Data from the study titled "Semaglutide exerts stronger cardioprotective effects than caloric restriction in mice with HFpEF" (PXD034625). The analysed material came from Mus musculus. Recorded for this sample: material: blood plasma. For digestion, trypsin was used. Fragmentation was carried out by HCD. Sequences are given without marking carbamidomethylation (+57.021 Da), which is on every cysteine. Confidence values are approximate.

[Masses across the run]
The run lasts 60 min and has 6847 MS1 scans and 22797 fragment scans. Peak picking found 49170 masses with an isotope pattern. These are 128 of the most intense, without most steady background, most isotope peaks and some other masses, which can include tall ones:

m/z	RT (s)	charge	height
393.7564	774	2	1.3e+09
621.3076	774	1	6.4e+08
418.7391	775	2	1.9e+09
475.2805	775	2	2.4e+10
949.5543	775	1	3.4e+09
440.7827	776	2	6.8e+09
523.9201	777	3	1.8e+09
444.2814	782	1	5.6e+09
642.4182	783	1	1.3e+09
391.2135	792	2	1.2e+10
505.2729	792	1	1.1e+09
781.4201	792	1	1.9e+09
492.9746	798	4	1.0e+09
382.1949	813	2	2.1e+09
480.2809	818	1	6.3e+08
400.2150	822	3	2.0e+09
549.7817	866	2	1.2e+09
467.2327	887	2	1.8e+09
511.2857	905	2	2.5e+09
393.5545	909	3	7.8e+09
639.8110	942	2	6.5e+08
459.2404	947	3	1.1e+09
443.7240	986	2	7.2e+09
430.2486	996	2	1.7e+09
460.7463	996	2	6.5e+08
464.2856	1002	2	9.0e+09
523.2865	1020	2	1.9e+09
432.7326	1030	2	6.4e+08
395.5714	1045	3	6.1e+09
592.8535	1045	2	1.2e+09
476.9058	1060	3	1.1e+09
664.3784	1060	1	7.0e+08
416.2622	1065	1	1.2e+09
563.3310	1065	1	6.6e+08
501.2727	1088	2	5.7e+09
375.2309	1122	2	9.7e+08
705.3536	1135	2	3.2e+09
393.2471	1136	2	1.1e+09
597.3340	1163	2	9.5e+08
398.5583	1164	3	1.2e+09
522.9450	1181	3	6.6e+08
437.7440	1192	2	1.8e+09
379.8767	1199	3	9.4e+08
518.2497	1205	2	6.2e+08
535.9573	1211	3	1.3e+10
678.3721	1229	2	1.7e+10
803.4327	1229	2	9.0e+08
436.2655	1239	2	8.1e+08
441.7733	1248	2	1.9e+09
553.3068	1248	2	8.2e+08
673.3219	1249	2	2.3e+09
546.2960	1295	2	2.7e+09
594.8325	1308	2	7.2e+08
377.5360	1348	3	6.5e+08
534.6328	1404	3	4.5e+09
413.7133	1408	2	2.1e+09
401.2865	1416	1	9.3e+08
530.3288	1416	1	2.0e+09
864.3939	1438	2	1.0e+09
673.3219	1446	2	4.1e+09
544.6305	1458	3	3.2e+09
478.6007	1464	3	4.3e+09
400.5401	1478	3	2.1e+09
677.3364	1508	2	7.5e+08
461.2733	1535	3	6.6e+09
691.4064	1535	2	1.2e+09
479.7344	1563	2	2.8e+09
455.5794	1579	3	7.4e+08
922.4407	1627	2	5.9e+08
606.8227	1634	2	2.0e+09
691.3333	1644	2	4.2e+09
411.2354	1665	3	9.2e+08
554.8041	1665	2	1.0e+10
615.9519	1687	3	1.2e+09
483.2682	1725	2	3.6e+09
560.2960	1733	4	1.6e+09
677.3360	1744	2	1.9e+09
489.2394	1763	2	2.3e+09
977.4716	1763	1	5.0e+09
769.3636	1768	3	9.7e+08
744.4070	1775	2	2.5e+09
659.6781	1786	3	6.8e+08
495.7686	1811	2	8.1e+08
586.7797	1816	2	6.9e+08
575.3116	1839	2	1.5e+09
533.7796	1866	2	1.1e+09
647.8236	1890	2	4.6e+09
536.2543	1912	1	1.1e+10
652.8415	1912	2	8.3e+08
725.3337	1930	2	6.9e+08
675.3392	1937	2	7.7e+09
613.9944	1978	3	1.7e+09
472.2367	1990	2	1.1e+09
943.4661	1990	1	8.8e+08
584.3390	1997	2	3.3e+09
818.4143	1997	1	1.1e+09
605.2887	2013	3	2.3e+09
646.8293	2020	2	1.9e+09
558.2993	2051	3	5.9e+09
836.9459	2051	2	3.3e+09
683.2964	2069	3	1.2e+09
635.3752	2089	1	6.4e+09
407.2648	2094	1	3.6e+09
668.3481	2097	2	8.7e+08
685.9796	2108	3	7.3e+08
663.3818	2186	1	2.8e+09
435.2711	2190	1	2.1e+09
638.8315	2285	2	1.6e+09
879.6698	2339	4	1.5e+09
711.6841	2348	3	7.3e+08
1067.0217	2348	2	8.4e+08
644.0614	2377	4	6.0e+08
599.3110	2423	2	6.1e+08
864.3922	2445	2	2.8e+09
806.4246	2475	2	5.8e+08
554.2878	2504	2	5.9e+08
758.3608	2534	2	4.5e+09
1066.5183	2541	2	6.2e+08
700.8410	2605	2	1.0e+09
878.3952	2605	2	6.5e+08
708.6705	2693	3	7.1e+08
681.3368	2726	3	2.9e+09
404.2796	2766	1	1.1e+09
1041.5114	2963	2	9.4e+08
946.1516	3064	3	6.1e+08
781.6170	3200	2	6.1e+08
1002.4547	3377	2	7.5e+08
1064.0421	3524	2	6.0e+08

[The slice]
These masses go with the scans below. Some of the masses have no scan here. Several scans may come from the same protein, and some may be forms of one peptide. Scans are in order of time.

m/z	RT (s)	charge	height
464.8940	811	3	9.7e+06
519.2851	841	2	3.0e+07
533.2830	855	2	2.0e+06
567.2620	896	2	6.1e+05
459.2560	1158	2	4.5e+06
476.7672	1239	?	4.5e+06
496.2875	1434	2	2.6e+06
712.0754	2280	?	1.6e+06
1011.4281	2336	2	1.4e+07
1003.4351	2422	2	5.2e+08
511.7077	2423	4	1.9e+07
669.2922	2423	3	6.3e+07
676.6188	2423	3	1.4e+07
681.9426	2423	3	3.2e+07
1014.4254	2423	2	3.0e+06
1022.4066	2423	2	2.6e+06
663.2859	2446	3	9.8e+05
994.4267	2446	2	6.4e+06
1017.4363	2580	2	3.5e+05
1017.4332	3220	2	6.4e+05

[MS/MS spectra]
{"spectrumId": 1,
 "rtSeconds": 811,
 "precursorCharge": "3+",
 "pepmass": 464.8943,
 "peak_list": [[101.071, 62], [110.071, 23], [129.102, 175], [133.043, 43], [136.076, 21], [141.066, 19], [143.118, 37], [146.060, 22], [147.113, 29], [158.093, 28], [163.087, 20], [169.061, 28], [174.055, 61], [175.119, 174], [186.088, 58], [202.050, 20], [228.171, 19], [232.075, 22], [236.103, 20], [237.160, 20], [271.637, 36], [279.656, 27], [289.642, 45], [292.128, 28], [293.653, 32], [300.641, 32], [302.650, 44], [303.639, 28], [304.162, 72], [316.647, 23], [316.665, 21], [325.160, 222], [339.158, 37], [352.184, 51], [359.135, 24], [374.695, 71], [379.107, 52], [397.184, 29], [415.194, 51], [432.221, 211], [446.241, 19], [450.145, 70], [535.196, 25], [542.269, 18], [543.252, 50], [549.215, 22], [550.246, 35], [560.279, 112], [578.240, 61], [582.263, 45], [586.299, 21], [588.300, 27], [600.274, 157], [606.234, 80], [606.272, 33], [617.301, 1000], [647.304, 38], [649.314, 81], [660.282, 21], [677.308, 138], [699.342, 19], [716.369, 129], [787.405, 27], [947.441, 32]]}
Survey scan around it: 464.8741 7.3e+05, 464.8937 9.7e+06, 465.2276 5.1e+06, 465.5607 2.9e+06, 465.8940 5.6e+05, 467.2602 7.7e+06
Top candidate: VKW[Dioxidation]CAVGQQER
Conf.: 0.90
From: Inhibitor of carbonic anhydrase (Inhca, Q9DBD0)
Peak assignments: 617.301 y5, 432.221 y3, 175.119 y1, 600.274 y5-NH3, 677.308 b5, 716.369 y6, 560.279 y4, 649.314 a5, 304.162 y2, 450.145 internal W[Dioxidation]CA, 101.071 Imm-Q, 578.240 internal KW[Dioxidation]CA, 186.088 internal GQ, 379.107 internal W[Dioxidation]C, 415.194 y3-NH3, 543.252 y4-NH3, 133.043 Imm-C(cam), 647.304 y10^2, 339.158 b5^2, 271.637 y4-H2O^2, 606.272 b4, 300.641 y5-NH3^2, 947.441 y8, 303.639 b4^2, 158.093 y1-NH3, 787.405 y7, 232.075 internal CA, 549.215 internal W[Dioxidation]CAV, 660.282 b5-NH3, 228.171 b2, 446.241 b3, 699.342 y6-NH3, 542.269 y4-H2O

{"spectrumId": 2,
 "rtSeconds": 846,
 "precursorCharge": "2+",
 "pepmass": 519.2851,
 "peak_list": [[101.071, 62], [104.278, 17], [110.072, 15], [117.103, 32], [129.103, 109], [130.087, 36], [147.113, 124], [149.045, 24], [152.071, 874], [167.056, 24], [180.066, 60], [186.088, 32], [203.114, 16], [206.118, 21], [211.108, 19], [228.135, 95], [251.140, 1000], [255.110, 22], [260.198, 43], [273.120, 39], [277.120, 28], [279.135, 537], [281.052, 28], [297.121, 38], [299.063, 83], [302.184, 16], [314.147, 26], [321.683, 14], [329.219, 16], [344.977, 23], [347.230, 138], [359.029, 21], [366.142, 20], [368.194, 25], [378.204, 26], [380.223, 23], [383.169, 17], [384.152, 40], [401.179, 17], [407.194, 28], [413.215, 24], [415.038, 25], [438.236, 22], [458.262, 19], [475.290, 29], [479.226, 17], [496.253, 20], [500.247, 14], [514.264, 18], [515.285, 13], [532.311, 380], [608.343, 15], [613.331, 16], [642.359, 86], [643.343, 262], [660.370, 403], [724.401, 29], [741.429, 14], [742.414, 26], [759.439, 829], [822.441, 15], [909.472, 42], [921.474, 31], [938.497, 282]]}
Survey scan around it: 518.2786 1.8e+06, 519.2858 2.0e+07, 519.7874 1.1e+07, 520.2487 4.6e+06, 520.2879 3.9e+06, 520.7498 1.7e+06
Top candidate: KSDVGITW[Trp->Kynurenin]K
Conf.: 0.35
Not ruled out: something else 0.65
From: Inhibitor of carbonic anhydrase (Inhca, Q9DBD0), if the peptide is right
Peak assignments: 147.113 y1, 129.103 y1-H2O, 909.472 y8, 130.087 y1-NH3, 438.236 y3, 822.441 y7, 608.343 y5

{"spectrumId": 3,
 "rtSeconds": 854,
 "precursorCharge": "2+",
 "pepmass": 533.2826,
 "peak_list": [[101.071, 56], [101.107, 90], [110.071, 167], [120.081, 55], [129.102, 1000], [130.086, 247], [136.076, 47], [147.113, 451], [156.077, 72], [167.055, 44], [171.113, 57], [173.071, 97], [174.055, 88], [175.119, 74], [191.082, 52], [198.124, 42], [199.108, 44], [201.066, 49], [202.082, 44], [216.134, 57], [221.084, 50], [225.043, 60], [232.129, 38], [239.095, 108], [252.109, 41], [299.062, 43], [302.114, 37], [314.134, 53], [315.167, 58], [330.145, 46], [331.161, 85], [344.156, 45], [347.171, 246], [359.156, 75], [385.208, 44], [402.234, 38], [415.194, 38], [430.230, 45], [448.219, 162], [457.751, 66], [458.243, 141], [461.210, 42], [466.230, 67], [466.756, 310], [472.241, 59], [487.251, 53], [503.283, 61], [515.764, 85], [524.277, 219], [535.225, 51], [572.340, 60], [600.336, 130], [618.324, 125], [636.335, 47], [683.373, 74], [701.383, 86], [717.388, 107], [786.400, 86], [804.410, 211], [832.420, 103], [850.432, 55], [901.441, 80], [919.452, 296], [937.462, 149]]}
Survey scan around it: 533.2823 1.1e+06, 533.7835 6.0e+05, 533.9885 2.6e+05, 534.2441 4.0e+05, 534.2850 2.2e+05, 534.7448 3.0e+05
Top candidate: KSDVGITW[Dioxidation]K
Conf.: 0.90
From: Inhibitor of carbonic anhydrase (Inhca, Q9DBD0)
Peak assignments: 129.102 y1-H2O, 147.113 y1, 919.452 b8, 130.086 y1-NH3, 347.171 y2-H2O, 524.277 parent-H2O^2, 448.219 y3-H2O, 937.462 y8, 600.336 b6, 618.324 y5-H2O, 717.388 y6-H2O, 832.420 y7-H2O, 101.107 a1, 701.383 b7, 331.161 b3, 901.441 b8-H2O, 359.156 internal SDVG, 683.373 b7-H2O, 466.230 y3, 572.340 a6, 216.134 b2, 171.113 internal GI, 850.432 y7, 487.251 b5, 314.134 b3-NH3, 636.335 y5, 430.230 b4, 199.108 b2-NH3, 385.208 internal DVGI, 198.124 b2-H2O, 402.234 a4

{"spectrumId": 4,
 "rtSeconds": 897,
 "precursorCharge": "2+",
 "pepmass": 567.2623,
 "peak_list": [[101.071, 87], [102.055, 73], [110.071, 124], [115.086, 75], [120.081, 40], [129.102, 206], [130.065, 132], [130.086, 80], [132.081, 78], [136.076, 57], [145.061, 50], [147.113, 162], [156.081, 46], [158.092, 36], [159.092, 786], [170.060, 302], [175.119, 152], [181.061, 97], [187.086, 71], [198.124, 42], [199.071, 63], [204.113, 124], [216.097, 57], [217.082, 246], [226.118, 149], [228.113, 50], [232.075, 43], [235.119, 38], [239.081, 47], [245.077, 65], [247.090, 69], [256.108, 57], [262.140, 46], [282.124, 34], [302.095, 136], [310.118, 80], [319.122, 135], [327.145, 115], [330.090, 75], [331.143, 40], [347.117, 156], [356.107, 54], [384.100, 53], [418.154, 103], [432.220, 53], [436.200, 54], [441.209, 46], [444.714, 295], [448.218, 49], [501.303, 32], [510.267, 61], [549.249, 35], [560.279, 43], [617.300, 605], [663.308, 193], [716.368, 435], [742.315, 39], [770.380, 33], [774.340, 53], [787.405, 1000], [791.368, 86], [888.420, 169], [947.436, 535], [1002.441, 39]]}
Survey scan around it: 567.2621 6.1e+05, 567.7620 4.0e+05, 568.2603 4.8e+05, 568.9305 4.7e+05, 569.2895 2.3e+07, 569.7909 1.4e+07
Against scan 1, this peptide measures about 259.15 Da lighter. The peaks in common include that scan's y1, y3, y4, y5, y6, y7 and y8. Moved by the same mass: that scan's b4 to 347.117 (b2 here), b5 to 418.154 (b3 here).
Top candidate: WCAVGQQER
Conf.: 0.99
From: Inhibitor of carbonic anhydrase (Inhca, Q9DBD0)
Peak assignments: 787.405 y7, 159.092 Imm-W, 617.300 y5, 947.436 y8, 716.368 y6, 347.117 b2, 175.119 y1, 319.122 a2, 418.154 b3, 101.071 Imm-Q, 102.055 Imm-E, 432.220 y3, 560.279 y4, 232.075 internal CA, 331.143 internal CAV, 158.092 y1-NH3, 770.380 y7-NH3

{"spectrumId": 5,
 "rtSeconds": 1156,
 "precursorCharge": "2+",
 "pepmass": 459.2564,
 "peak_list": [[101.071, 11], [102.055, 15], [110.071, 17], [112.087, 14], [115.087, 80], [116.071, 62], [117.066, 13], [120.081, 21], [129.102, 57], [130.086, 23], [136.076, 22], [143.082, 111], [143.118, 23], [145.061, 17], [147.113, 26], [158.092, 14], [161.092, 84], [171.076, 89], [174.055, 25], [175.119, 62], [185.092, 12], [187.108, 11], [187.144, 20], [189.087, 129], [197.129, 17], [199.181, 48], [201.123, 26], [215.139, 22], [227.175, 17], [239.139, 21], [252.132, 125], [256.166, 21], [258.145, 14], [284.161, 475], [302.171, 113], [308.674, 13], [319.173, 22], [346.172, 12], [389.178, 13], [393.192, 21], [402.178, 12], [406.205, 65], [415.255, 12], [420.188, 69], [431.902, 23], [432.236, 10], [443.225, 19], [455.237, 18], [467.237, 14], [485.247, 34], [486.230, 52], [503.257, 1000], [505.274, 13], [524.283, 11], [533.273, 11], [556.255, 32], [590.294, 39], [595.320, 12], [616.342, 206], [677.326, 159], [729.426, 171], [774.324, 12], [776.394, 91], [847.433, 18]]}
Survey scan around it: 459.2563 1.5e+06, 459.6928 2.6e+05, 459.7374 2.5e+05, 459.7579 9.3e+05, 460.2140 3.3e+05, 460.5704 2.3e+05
Top candidate: STLLPSGSR
Conf.: 0.99
From: Inhibitor of carbonic anhydrase (Inhca, Q9DBD0)
Peak assignments: 503.257 y5, 284.161 b3-H2O, 616.342 y6, 729.426 y7, 189.087 b2, 252.132 y5^2, 302.171 b3, 171.076 b2-H2O, 161.092 a2, 406.205 y4, 175.119 y1, 486.230 y5-NH3, 199.181 internal LL-CO, 485.247 y5-H2O, 319.173 y3, 215.139 internal TL, 187.144 internal TL-CO, 145.061 internal SG, 227.175 internal LL, 197.129 internal TL-H2O, 112.087 Imm-R-NH3, 158.092 y1-NH3, 389.178 y4-NH3, 308.674 y6^2, 117.066 internal SG-CO, 185.092 internal PS, 415.255 b4

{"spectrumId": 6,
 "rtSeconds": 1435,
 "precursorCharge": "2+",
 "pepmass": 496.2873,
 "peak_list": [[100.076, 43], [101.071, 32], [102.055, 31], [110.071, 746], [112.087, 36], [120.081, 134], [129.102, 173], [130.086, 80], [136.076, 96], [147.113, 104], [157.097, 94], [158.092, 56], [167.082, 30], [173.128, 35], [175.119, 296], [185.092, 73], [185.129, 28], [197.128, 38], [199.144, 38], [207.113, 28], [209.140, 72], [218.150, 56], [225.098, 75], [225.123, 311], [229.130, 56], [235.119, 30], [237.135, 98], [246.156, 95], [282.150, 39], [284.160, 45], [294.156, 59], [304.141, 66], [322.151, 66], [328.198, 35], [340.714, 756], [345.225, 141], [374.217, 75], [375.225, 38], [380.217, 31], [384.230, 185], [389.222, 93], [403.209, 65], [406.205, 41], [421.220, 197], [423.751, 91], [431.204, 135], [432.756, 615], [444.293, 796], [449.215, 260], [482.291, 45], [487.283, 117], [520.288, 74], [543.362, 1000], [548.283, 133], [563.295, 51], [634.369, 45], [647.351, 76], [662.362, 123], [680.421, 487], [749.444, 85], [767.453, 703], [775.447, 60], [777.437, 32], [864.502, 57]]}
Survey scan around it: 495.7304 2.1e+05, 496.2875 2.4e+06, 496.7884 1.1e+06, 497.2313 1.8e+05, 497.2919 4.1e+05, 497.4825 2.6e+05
Top candidate: [Formyl]-VPSHVVVAR
Conf.: 0.90
From: Inhibitor of carbonic anhydrase (Inhca, Q9DBD0)
Peak assignments: 543.362 y5, 444.293 y4, 340.714 y6^2, 110.071 Imm-H, 767.453 y7, 432.756 y8^2, 680.421 y6, 225.123 b2, 175.119 y1, 449.215 b4, 421.220 a4, 384.230 y7^2, 345.225 y3, 431.204 b4-H2O, 548.283 b5, 487.283 parent-H2O^2, 237.135 internal HV, 246.156 y2, 157.097 internal PS-CO, 423.751 y8-H2O^2, 749.444 y7-H2O, 647.351 b6, 225.098 internal SH, 520.288 a5, 185.092 internal PS, 209.140 internal HV-CO, 304.141 internal PSH-H2O, 322.151 internal PSH, 864.502 y8, 158.092 y1-NH3, 229.130 y2-NH3, 284.160 a3, 100.076 a1, 197.128 a2, 199.144 internal VV, 375.225 y7-H2O^2, 112.087 Imm-R-NH3, 328.198 y3-NH3, 167.082 internal PS-H2O, 207.113 b2-H2O

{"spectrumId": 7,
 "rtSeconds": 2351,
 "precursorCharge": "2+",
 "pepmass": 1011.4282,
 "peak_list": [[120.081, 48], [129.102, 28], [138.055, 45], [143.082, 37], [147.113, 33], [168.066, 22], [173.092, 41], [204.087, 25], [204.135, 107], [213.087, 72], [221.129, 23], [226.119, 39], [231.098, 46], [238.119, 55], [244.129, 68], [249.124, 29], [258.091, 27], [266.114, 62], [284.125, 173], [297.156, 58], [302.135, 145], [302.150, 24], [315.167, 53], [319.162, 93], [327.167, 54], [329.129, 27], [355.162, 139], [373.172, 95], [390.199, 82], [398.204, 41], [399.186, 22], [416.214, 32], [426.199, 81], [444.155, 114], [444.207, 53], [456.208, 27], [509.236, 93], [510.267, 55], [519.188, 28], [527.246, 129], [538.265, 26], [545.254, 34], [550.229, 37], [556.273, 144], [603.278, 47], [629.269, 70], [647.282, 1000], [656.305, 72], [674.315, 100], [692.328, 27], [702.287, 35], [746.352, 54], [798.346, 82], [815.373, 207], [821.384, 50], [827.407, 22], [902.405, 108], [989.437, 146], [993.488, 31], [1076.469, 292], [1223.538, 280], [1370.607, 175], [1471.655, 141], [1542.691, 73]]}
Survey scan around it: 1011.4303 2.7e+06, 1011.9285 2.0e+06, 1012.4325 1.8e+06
Top candidate: no reliable match

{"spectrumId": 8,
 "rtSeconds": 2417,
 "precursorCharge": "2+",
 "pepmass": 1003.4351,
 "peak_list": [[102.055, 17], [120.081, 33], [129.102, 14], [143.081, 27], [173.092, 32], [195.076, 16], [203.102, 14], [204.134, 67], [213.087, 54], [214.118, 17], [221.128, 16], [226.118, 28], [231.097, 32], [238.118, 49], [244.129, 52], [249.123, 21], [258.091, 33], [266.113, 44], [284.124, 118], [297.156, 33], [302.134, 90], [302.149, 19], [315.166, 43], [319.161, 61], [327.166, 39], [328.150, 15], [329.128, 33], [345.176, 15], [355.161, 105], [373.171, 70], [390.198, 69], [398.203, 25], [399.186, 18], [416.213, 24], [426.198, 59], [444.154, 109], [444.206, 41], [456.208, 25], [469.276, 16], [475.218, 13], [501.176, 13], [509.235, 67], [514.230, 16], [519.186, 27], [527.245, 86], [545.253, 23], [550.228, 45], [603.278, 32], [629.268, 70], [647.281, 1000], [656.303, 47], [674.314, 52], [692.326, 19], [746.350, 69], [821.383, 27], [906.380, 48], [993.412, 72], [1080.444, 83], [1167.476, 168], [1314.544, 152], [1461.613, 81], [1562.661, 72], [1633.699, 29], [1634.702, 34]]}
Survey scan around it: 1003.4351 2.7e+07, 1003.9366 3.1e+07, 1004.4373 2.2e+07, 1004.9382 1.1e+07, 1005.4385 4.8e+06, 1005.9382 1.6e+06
Top candidate: ETAAATFFSSSCVPCADGK
Conf.: 0.99
From: Inhibitor of carbonic anhydrase (Inhca, Q9DBD0)
Peak assignments: 647.281 y6, 1167.476 y11, 1314.544 y12, 284.124 b3-H2O, 444.154 internal PCAD, 355.161 b4-H2O, 302.134 b3, 527.245 b6-H2O, 1080.444 y10, 1461.613 y13, 1562.661 y14, 993.412 y9, 373.171 b4, 629.268 y6-H2O, 390.198 y4, 746.350 y7, 204.134 y2, 319.161 y3, 426.198 b5-H2O, 213.087 b2-H2O, 674.314 b7-H2O, 244.129 internal TAA, 906.380 y8, 550.228 y5, 315.166 internal TAAA, 444.206 b5, 1634.702 y15 13C, 120.081 Imm-F, 329.128 internal PCA, 258.091 internal PC, 173.092 internal TA, 231.097 b2, 1633.699 y15, 226.118 internal TAA-H2O, 143.081 internal AA, 821.383 b8-H2O, 416.213 a5, 545.253 b6, 249.123 internal TF, 692.326 b7, 214.118 internal AAA, 102.055 a1, 221.128 internal TF-CO, 345.176 a4, 203.102 a2, 129.102 y1-H2O, 501.176 internal PCADG

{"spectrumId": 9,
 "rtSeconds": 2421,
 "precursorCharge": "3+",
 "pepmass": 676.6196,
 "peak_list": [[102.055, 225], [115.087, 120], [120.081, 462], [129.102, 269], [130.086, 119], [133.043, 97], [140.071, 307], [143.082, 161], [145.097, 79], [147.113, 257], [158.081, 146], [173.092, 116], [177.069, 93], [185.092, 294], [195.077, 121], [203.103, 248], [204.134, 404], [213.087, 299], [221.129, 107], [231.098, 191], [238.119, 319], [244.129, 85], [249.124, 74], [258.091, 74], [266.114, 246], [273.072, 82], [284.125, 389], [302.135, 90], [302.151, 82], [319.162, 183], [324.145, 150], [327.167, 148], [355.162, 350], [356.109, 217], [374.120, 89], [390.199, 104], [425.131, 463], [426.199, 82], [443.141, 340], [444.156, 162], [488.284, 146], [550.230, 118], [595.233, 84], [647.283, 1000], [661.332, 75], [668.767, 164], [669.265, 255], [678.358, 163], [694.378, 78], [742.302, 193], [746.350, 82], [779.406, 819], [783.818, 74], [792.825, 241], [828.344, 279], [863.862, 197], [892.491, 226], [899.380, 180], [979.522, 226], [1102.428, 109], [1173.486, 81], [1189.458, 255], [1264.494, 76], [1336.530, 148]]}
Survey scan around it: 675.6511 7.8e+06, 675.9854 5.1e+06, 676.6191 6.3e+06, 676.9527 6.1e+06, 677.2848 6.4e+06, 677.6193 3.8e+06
Top candidate: unidentified

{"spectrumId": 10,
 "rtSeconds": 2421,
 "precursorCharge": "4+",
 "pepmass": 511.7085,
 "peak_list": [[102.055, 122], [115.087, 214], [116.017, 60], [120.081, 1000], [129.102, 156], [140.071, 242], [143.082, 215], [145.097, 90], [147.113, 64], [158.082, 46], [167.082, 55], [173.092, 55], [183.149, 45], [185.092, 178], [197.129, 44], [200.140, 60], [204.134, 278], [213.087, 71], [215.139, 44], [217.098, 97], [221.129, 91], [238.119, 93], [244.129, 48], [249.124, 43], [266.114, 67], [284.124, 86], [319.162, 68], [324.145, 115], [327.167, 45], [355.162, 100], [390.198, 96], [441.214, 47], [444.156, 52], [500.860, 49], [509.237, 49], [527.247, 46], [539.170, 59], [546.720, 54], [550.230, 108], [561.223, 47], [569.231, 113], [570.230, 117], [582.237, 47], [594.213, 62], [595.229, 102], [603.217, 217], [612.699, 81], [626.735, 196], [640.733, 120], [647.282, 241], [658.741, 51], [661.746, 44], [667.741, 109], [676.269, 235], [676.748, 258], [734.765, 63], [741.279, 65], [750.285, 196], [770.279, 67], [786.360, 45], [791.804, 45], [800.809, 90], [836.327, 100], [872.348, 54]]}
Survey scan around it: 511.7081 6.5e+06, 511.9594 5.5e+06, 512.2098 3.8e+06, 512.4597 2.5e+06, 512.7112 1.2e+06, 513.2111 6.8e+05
Top candidate: unknown

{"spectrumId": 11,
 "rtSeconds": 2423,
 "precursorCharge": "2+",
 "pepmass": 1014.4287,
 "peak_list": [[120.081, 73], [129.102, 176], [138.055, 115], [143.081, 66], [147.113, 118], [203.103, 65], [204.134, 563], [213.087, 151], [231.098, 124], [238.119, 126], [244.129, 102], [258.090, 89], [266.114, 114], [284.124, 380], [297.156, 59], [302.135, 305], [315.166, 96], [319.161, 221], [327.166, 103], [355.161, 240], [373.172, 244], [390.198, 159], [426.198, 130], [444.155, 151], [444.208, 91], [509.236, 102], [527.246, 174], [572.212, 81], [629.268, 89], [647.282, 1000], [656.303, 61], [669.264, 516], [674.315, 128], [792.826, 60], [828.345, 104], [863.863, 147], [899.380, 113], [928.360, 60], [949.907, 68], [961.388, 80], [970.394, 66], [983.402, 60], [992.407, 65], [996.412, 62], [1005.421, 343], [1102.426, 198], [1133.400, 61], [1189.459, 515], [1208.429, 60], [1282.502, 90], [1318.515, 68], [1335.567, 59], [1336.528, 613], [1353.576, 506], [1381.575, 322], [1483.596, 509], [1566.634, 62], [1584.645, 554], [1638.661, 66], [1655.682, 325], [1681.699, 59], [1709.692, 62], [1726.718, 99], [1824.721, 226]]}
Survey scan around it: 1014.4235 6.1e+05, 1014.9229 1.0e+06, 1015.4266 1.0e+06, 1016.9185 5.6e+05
Top candidate: not identified

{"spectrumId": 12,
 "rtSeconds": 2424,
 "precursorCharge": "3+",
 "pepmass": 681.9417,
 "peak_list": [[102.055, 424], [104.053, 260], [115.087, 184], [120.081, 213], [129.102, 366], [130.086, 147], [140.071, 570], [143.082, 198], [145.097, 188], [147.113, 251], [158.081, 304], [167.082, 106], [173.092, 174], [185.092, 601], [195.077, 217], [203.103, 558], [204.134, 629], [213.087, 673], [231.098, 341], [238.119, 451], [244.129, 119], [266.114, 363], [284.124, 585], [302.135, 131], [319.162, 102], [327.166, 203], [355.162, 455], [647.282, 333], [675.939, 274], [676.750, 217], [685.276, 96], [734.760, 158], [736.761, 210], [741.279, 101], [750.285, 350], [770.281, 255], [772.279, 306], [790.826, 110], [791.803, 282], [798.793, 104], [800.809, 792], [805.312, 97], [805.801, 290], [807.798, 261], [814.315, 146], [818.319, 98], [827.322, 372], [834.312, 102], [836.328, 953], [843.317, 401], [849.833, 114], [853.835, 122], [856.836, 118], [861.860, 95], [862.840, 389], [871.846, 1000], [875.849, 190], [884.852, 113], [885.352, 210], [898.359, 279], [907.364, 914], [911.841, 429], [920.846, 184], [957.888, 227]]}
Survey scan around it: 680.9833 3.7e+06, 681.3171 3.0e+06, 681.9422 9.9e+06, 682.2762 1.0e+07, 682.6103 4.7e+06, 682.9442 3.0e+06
Top candidate: unassigned

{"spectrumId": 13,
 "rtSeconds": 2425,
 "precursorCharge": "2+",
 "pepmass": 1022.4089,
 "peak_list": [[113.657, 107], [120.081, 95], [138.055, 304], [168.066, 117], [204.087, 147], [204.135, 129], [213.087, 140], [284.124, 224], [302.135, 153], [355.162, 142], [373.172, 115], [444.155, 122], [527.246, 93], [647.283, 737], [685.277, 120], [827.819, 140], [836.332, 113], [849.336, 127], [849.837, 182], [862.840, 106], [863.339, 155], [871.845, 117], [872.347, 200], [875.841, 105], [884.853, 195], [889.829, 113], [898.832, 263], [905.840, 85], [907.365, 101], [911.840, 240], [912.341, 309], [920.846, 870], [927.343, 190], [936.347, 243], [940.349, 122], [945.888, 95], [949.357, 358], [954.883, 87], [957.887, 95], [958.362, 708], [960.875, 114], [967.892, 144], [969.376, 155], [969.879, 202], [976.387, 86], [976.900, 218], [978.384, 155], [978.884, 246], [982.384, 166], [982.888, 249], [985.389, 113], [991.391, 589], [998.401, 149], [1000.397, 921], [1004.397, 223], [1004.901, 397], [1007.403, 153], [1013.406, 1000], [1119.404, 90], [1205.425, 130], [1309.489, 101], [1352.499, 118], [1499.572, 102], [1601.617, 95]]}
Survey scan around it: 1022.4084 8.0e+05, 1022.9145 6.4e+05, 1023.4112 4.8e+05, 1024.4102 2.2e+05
Top candidate: ETAAATFFSSSCVPCADGK with a calcium ion in place of two protons (+37.947 Da) (unlocalised)
Conf.: 0.40
Not ruled out: something else 0.60
From: Inhibitor of carbonic anhydrase (Inhca, Q9DBD0), if the peptide is right
Peak assignments: 1013.406 parent-H2O^2, 284.124 b3-H2O, 872.347 y16^2 13C, 863.339 y16-NH3^2, 302.135 b3, 355.162 b4-H2O, 213.087 b2-H2O, 827.819 y15-NH3^2, 1205.425 y11, 204.135 y2, 1352.499 y12, 871.845 y16^2, 373.172 b4, 836.332 y15^2, 862.840 y16-H2O^2, 1499.572 y13, 907.365 y17^2, 120.081 Imm-F, 957.887 y18^2, 527.246 b6-H2O

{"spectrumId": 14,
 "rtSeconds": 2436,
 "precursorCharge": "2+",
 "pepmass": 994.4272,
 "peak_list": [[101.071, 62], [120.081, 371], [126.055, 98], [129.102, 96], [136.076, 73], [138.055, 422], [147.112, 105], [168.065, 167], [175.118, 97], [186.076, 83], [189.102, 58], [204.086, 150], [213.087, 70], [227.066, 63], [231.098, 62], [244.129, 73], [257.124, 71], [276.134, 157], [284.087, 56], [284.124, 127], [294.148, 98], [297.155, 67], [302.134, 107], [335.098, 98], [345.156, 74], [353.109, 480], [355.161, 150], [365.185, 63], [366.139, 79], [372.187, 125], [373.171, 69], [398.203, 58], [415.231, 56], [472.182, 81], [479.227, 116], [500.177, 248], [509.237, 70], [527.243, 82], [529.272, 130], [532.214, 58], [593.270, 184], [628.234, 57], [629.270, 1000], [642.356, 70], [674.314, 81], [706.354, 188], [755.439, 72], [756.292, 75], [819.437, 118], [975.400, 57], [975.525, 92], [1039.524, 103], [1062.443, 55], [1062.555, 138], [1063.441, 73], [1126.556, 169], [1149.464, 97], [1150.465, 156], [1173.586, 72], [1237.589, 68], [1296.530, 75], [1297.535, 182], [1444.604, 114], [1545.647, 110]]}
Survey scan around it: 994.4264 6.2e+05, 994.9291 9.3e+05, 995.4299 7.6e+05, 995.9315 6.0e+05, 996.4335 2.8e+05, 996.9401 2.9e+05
Relative to scan 8, this peptide measures about 18.02 Da lighter. Recurring here: that scan's b2, b3 and b4. Shifted by that mass: scan 8's y4 to 372.187, y5 to 532.214, y6 to 629.270, y9 to 975.400, y11 to 1149.464.
Top candidate: ETAAATFFSSSCVPCAD[Dehydrated]GK
Conf.: 0.85
Not ruled out: something else 0.15
From: Inhibitor of carbonic anhydrase (Inhca, Q9DBD0)
Peak assignments: 629.270 y6, 120.081 Imm-F, 355.161 b4-H2O, 284.124 b3-H2O, 372.187 y4, 302.134 b3, 147.112 y1, 1149.464 y11, 129.102 y1-H2O, 527.243 b6-H2O, 674.314 b7-H2O, 1296.530 y12, 244.129 internal TAA, 213.087 b2-H2O, 373.171 b4, 231.098 b2, 532.214 y5, 975.400 y9

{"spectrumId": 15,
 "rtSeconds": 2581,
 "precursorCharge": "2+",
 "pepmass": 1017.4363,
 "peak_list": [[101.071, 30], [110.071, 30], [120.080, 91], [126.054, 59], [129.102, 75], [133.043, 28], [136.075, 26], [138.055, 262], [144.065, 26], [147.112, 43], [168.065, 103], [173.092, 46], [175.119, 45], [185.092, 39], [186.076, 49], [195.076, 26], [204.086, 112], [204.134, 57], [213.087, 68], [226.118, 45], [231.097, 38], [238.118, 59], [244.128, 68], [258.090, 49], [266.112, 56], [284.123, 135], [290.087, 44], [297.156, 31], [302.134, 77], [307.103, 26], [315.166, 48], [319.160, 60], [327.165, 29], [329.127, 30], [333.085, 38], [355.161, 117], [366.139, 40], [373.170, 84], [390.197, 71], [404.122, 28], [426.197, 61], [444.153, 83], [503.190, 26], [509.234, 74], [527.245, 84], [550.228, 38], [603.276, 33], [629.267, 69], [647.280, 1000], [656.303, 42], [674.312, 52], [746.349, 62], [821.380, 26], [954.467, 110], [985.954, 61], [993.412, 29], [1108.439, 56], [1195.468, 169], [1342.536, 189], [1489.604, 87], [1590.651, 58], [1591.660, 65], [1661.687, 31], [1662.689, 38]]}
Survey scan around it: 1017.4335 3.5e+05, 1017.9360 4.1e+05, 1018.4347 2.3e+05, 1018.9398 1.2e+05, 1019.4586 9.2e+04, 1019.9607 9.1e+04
Relative to scan 8, the neutral mass is about 28.00 Da heavier. The peaks in common include scan 8's b4, y2, y3, y4, y5, y6, y7 and y9. Moved by the same mass: that scan's y10 to 1108.439, y11 to 1195.468, y12 to 1342.536, y13 to 1489.604, y14 to 1590.651.
Top candidate: ETAAATFFSS[Formyl]SCVPCADGK
Conf.: 0.80
Not ruled out: something else 0.20
From: Inhibitor of carbonic anhydrase (Inhca, Q9DBD0), if the peptide is right
Peak assignments: 647.280 y6, 1342.536 y12, 1195.468 y11, 284.123 b3-H2O, 355.161 b4-H2O, 120.080 Imm-F, 1489.604 y13, 527.245 b6-H2O, 373.170 b4, 444.153 internal PCAD, 302.134 b3, 129.102 y1-H2O, 390.197 y4, 629.267 y6-H2O, 213.087 b2-H2O, 244.128 internal TAA, 1591.660 y14 13C, 746.349 y7, 426.197 b5-H2O, 319.160 y3, 1590.651 y14, 204.134 y2, 1108.439 y10, 674.312 b7-H2O, 258.090 internal PC, 315.166 internal TAAA, 173.092 internal TA, 226.118 internal TAA-H2O, 147.112 y1, 1662.689 y15 13C, 231.097 b2, 550.228 y5, 1661.687 y15, 329.127 internal PCA, 993.412 y9, 404.122 internal CADG, 133.043 Imm-C(cam), 821.380 b8-H2O

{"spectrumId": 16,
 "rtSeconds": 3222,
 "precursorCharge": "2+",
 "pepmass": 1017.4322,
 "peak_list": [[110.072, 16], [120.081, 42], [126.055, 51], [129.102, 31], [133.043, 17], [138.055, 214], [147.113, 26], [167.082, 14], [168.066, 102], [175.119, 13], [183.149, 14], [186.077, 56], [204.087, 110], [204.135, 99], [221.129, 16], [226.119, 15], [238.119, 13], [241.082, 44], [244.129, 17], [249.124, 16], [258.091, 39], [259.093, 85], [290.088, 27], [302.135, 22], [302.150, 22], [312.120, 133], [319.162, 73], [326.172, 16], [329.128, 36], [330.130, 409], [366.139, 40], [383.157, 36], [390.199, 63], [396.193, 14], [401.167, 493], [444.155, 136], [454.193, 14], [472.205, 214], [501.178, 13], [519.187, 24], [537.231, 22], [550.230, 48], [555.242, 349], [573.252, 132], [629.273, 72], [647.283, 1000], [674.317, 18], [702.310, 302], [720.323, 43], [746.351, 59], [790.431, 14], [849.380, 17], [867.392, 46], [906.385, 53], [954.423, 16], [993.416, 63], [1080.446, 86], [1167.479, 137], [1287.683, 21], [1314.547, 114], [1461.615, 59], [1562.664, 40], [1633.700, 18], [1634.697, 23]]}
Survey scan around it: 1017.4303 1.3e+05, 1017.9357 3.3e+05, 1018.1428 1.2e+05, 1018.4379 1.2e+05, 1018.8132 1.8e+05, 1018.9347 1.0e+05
Relative to scan 8, this peptide measures about 27.99 Da heavier. Recurring here: that scan's y8, y9, y10, y11, y12, y13, y14 and y15. Shifted by that mass: that scan's b2 to 259.093, b3 to 330.130, b4 to 401.167, b5 to 472.205, b6 to 573.252.
Top candidate: [Formyl]-ETAAATFFSSSCVPCADGK
Conf.: 0.90
From: Inhibitor of carbonic anhydrase (Inhca, Q9DBD0)
Peak assignments: 647.283 y6, 401.167 b4, 330.130 b3, 555.242 b6-H2O, 702.310 b7-H2O, 472.205 b5, 1167.479 y11, 444.155 internal PCAD, 312.120 b3-H2O, 573.252 b6, 1314.547 y12, 204.135 y2, 1080.446 y10, 259.093 b2, 319.162 y3, 629.273 y6-H2O, 390.199 y4, 993.416 y9, 1461.615 y13, 746.351 y7, 906.385 y8, 550.230 y5, 867.392 b8, 241.082 b2-H2O, 720.323 b7, 120.081 Imm-F, 1562.664 y14, 258.091 internal PC, 329.128 internal PCA, 383.157 b4-H2O, 129.102 y1-H2O, 147.113 y1, 1634.697 y15 13C, 302.135 a3, 1633.700 y15, 849.380 b8-H2O, 244.129 internal TAA, 133.043 Imm-C(cam), 221.129 internal TF-CO, 954.423 b9, 249.124 internal TF, 226.119 internal TAA-H2O, 396.193 internal TFF, 454.193 b5-H2O, 501.178 internal PCADG

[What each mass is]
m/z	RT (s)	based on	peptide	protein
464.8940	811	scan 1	VKW[Dioxidation]CAVGQQER	Inhca
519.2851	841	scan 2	KSDVGITW[Trp->Kynurenin]K (only a guess)	Inhca, if the peptide is right
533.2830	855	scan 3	KSDVGITW[Dioxidation]K	Inhca
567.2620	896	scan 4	WCAVGQQER	Inhca
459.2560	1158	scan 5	STLLPSGSR	Inhca
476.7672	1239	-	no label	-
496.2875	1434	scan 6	[Formyl]-VPSHVVVAR	Inhca
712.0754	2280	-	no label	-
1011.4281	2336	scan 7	no label	-
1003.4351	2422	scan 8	ETAAATFFSSSCVPCADGK	Inhca
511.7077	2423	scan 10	no label	-
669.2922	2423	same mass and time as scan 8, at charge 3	ETAAATFFSSSCVPCADGK	Inhca
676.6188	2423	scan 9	no label	-
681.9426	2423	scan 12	no label	-
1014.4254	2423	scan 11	no label	-
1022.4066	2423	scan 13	ETAAATFFSSSCVPCADGK with a calcium ion in place of two protons (+37.947 Da) (unlocalised) (only a guess)	Inhca, if the peptide is right
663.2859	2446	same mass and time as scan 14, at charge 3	ETAAATFFSSSCVPCAD[Dehydrated]GK	Inhca
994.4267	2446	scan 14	ETAAATFFSSSCVPCAD[Dehydrated]GK	Inhca
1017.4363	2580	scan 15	ETAAATFFSS[Formyl]SCVPCADGK (uncertain)	Inhca, if the peptide is right
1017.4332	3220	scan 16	[Formyl]-ETAAATFFSSSCVPCADGK	Inhca

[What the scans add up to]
- Scans 1, 3, 4, 5, 6, 8, 14 and 16: 6 peptides of Inhibitor of carbonic anhydrase (Inhca, Q9DBD0). These scans cover residues 152-179, 265-273, 355-365 and 454-462 of its 700 residues. Scans 2, 13 and 15 may belong here too.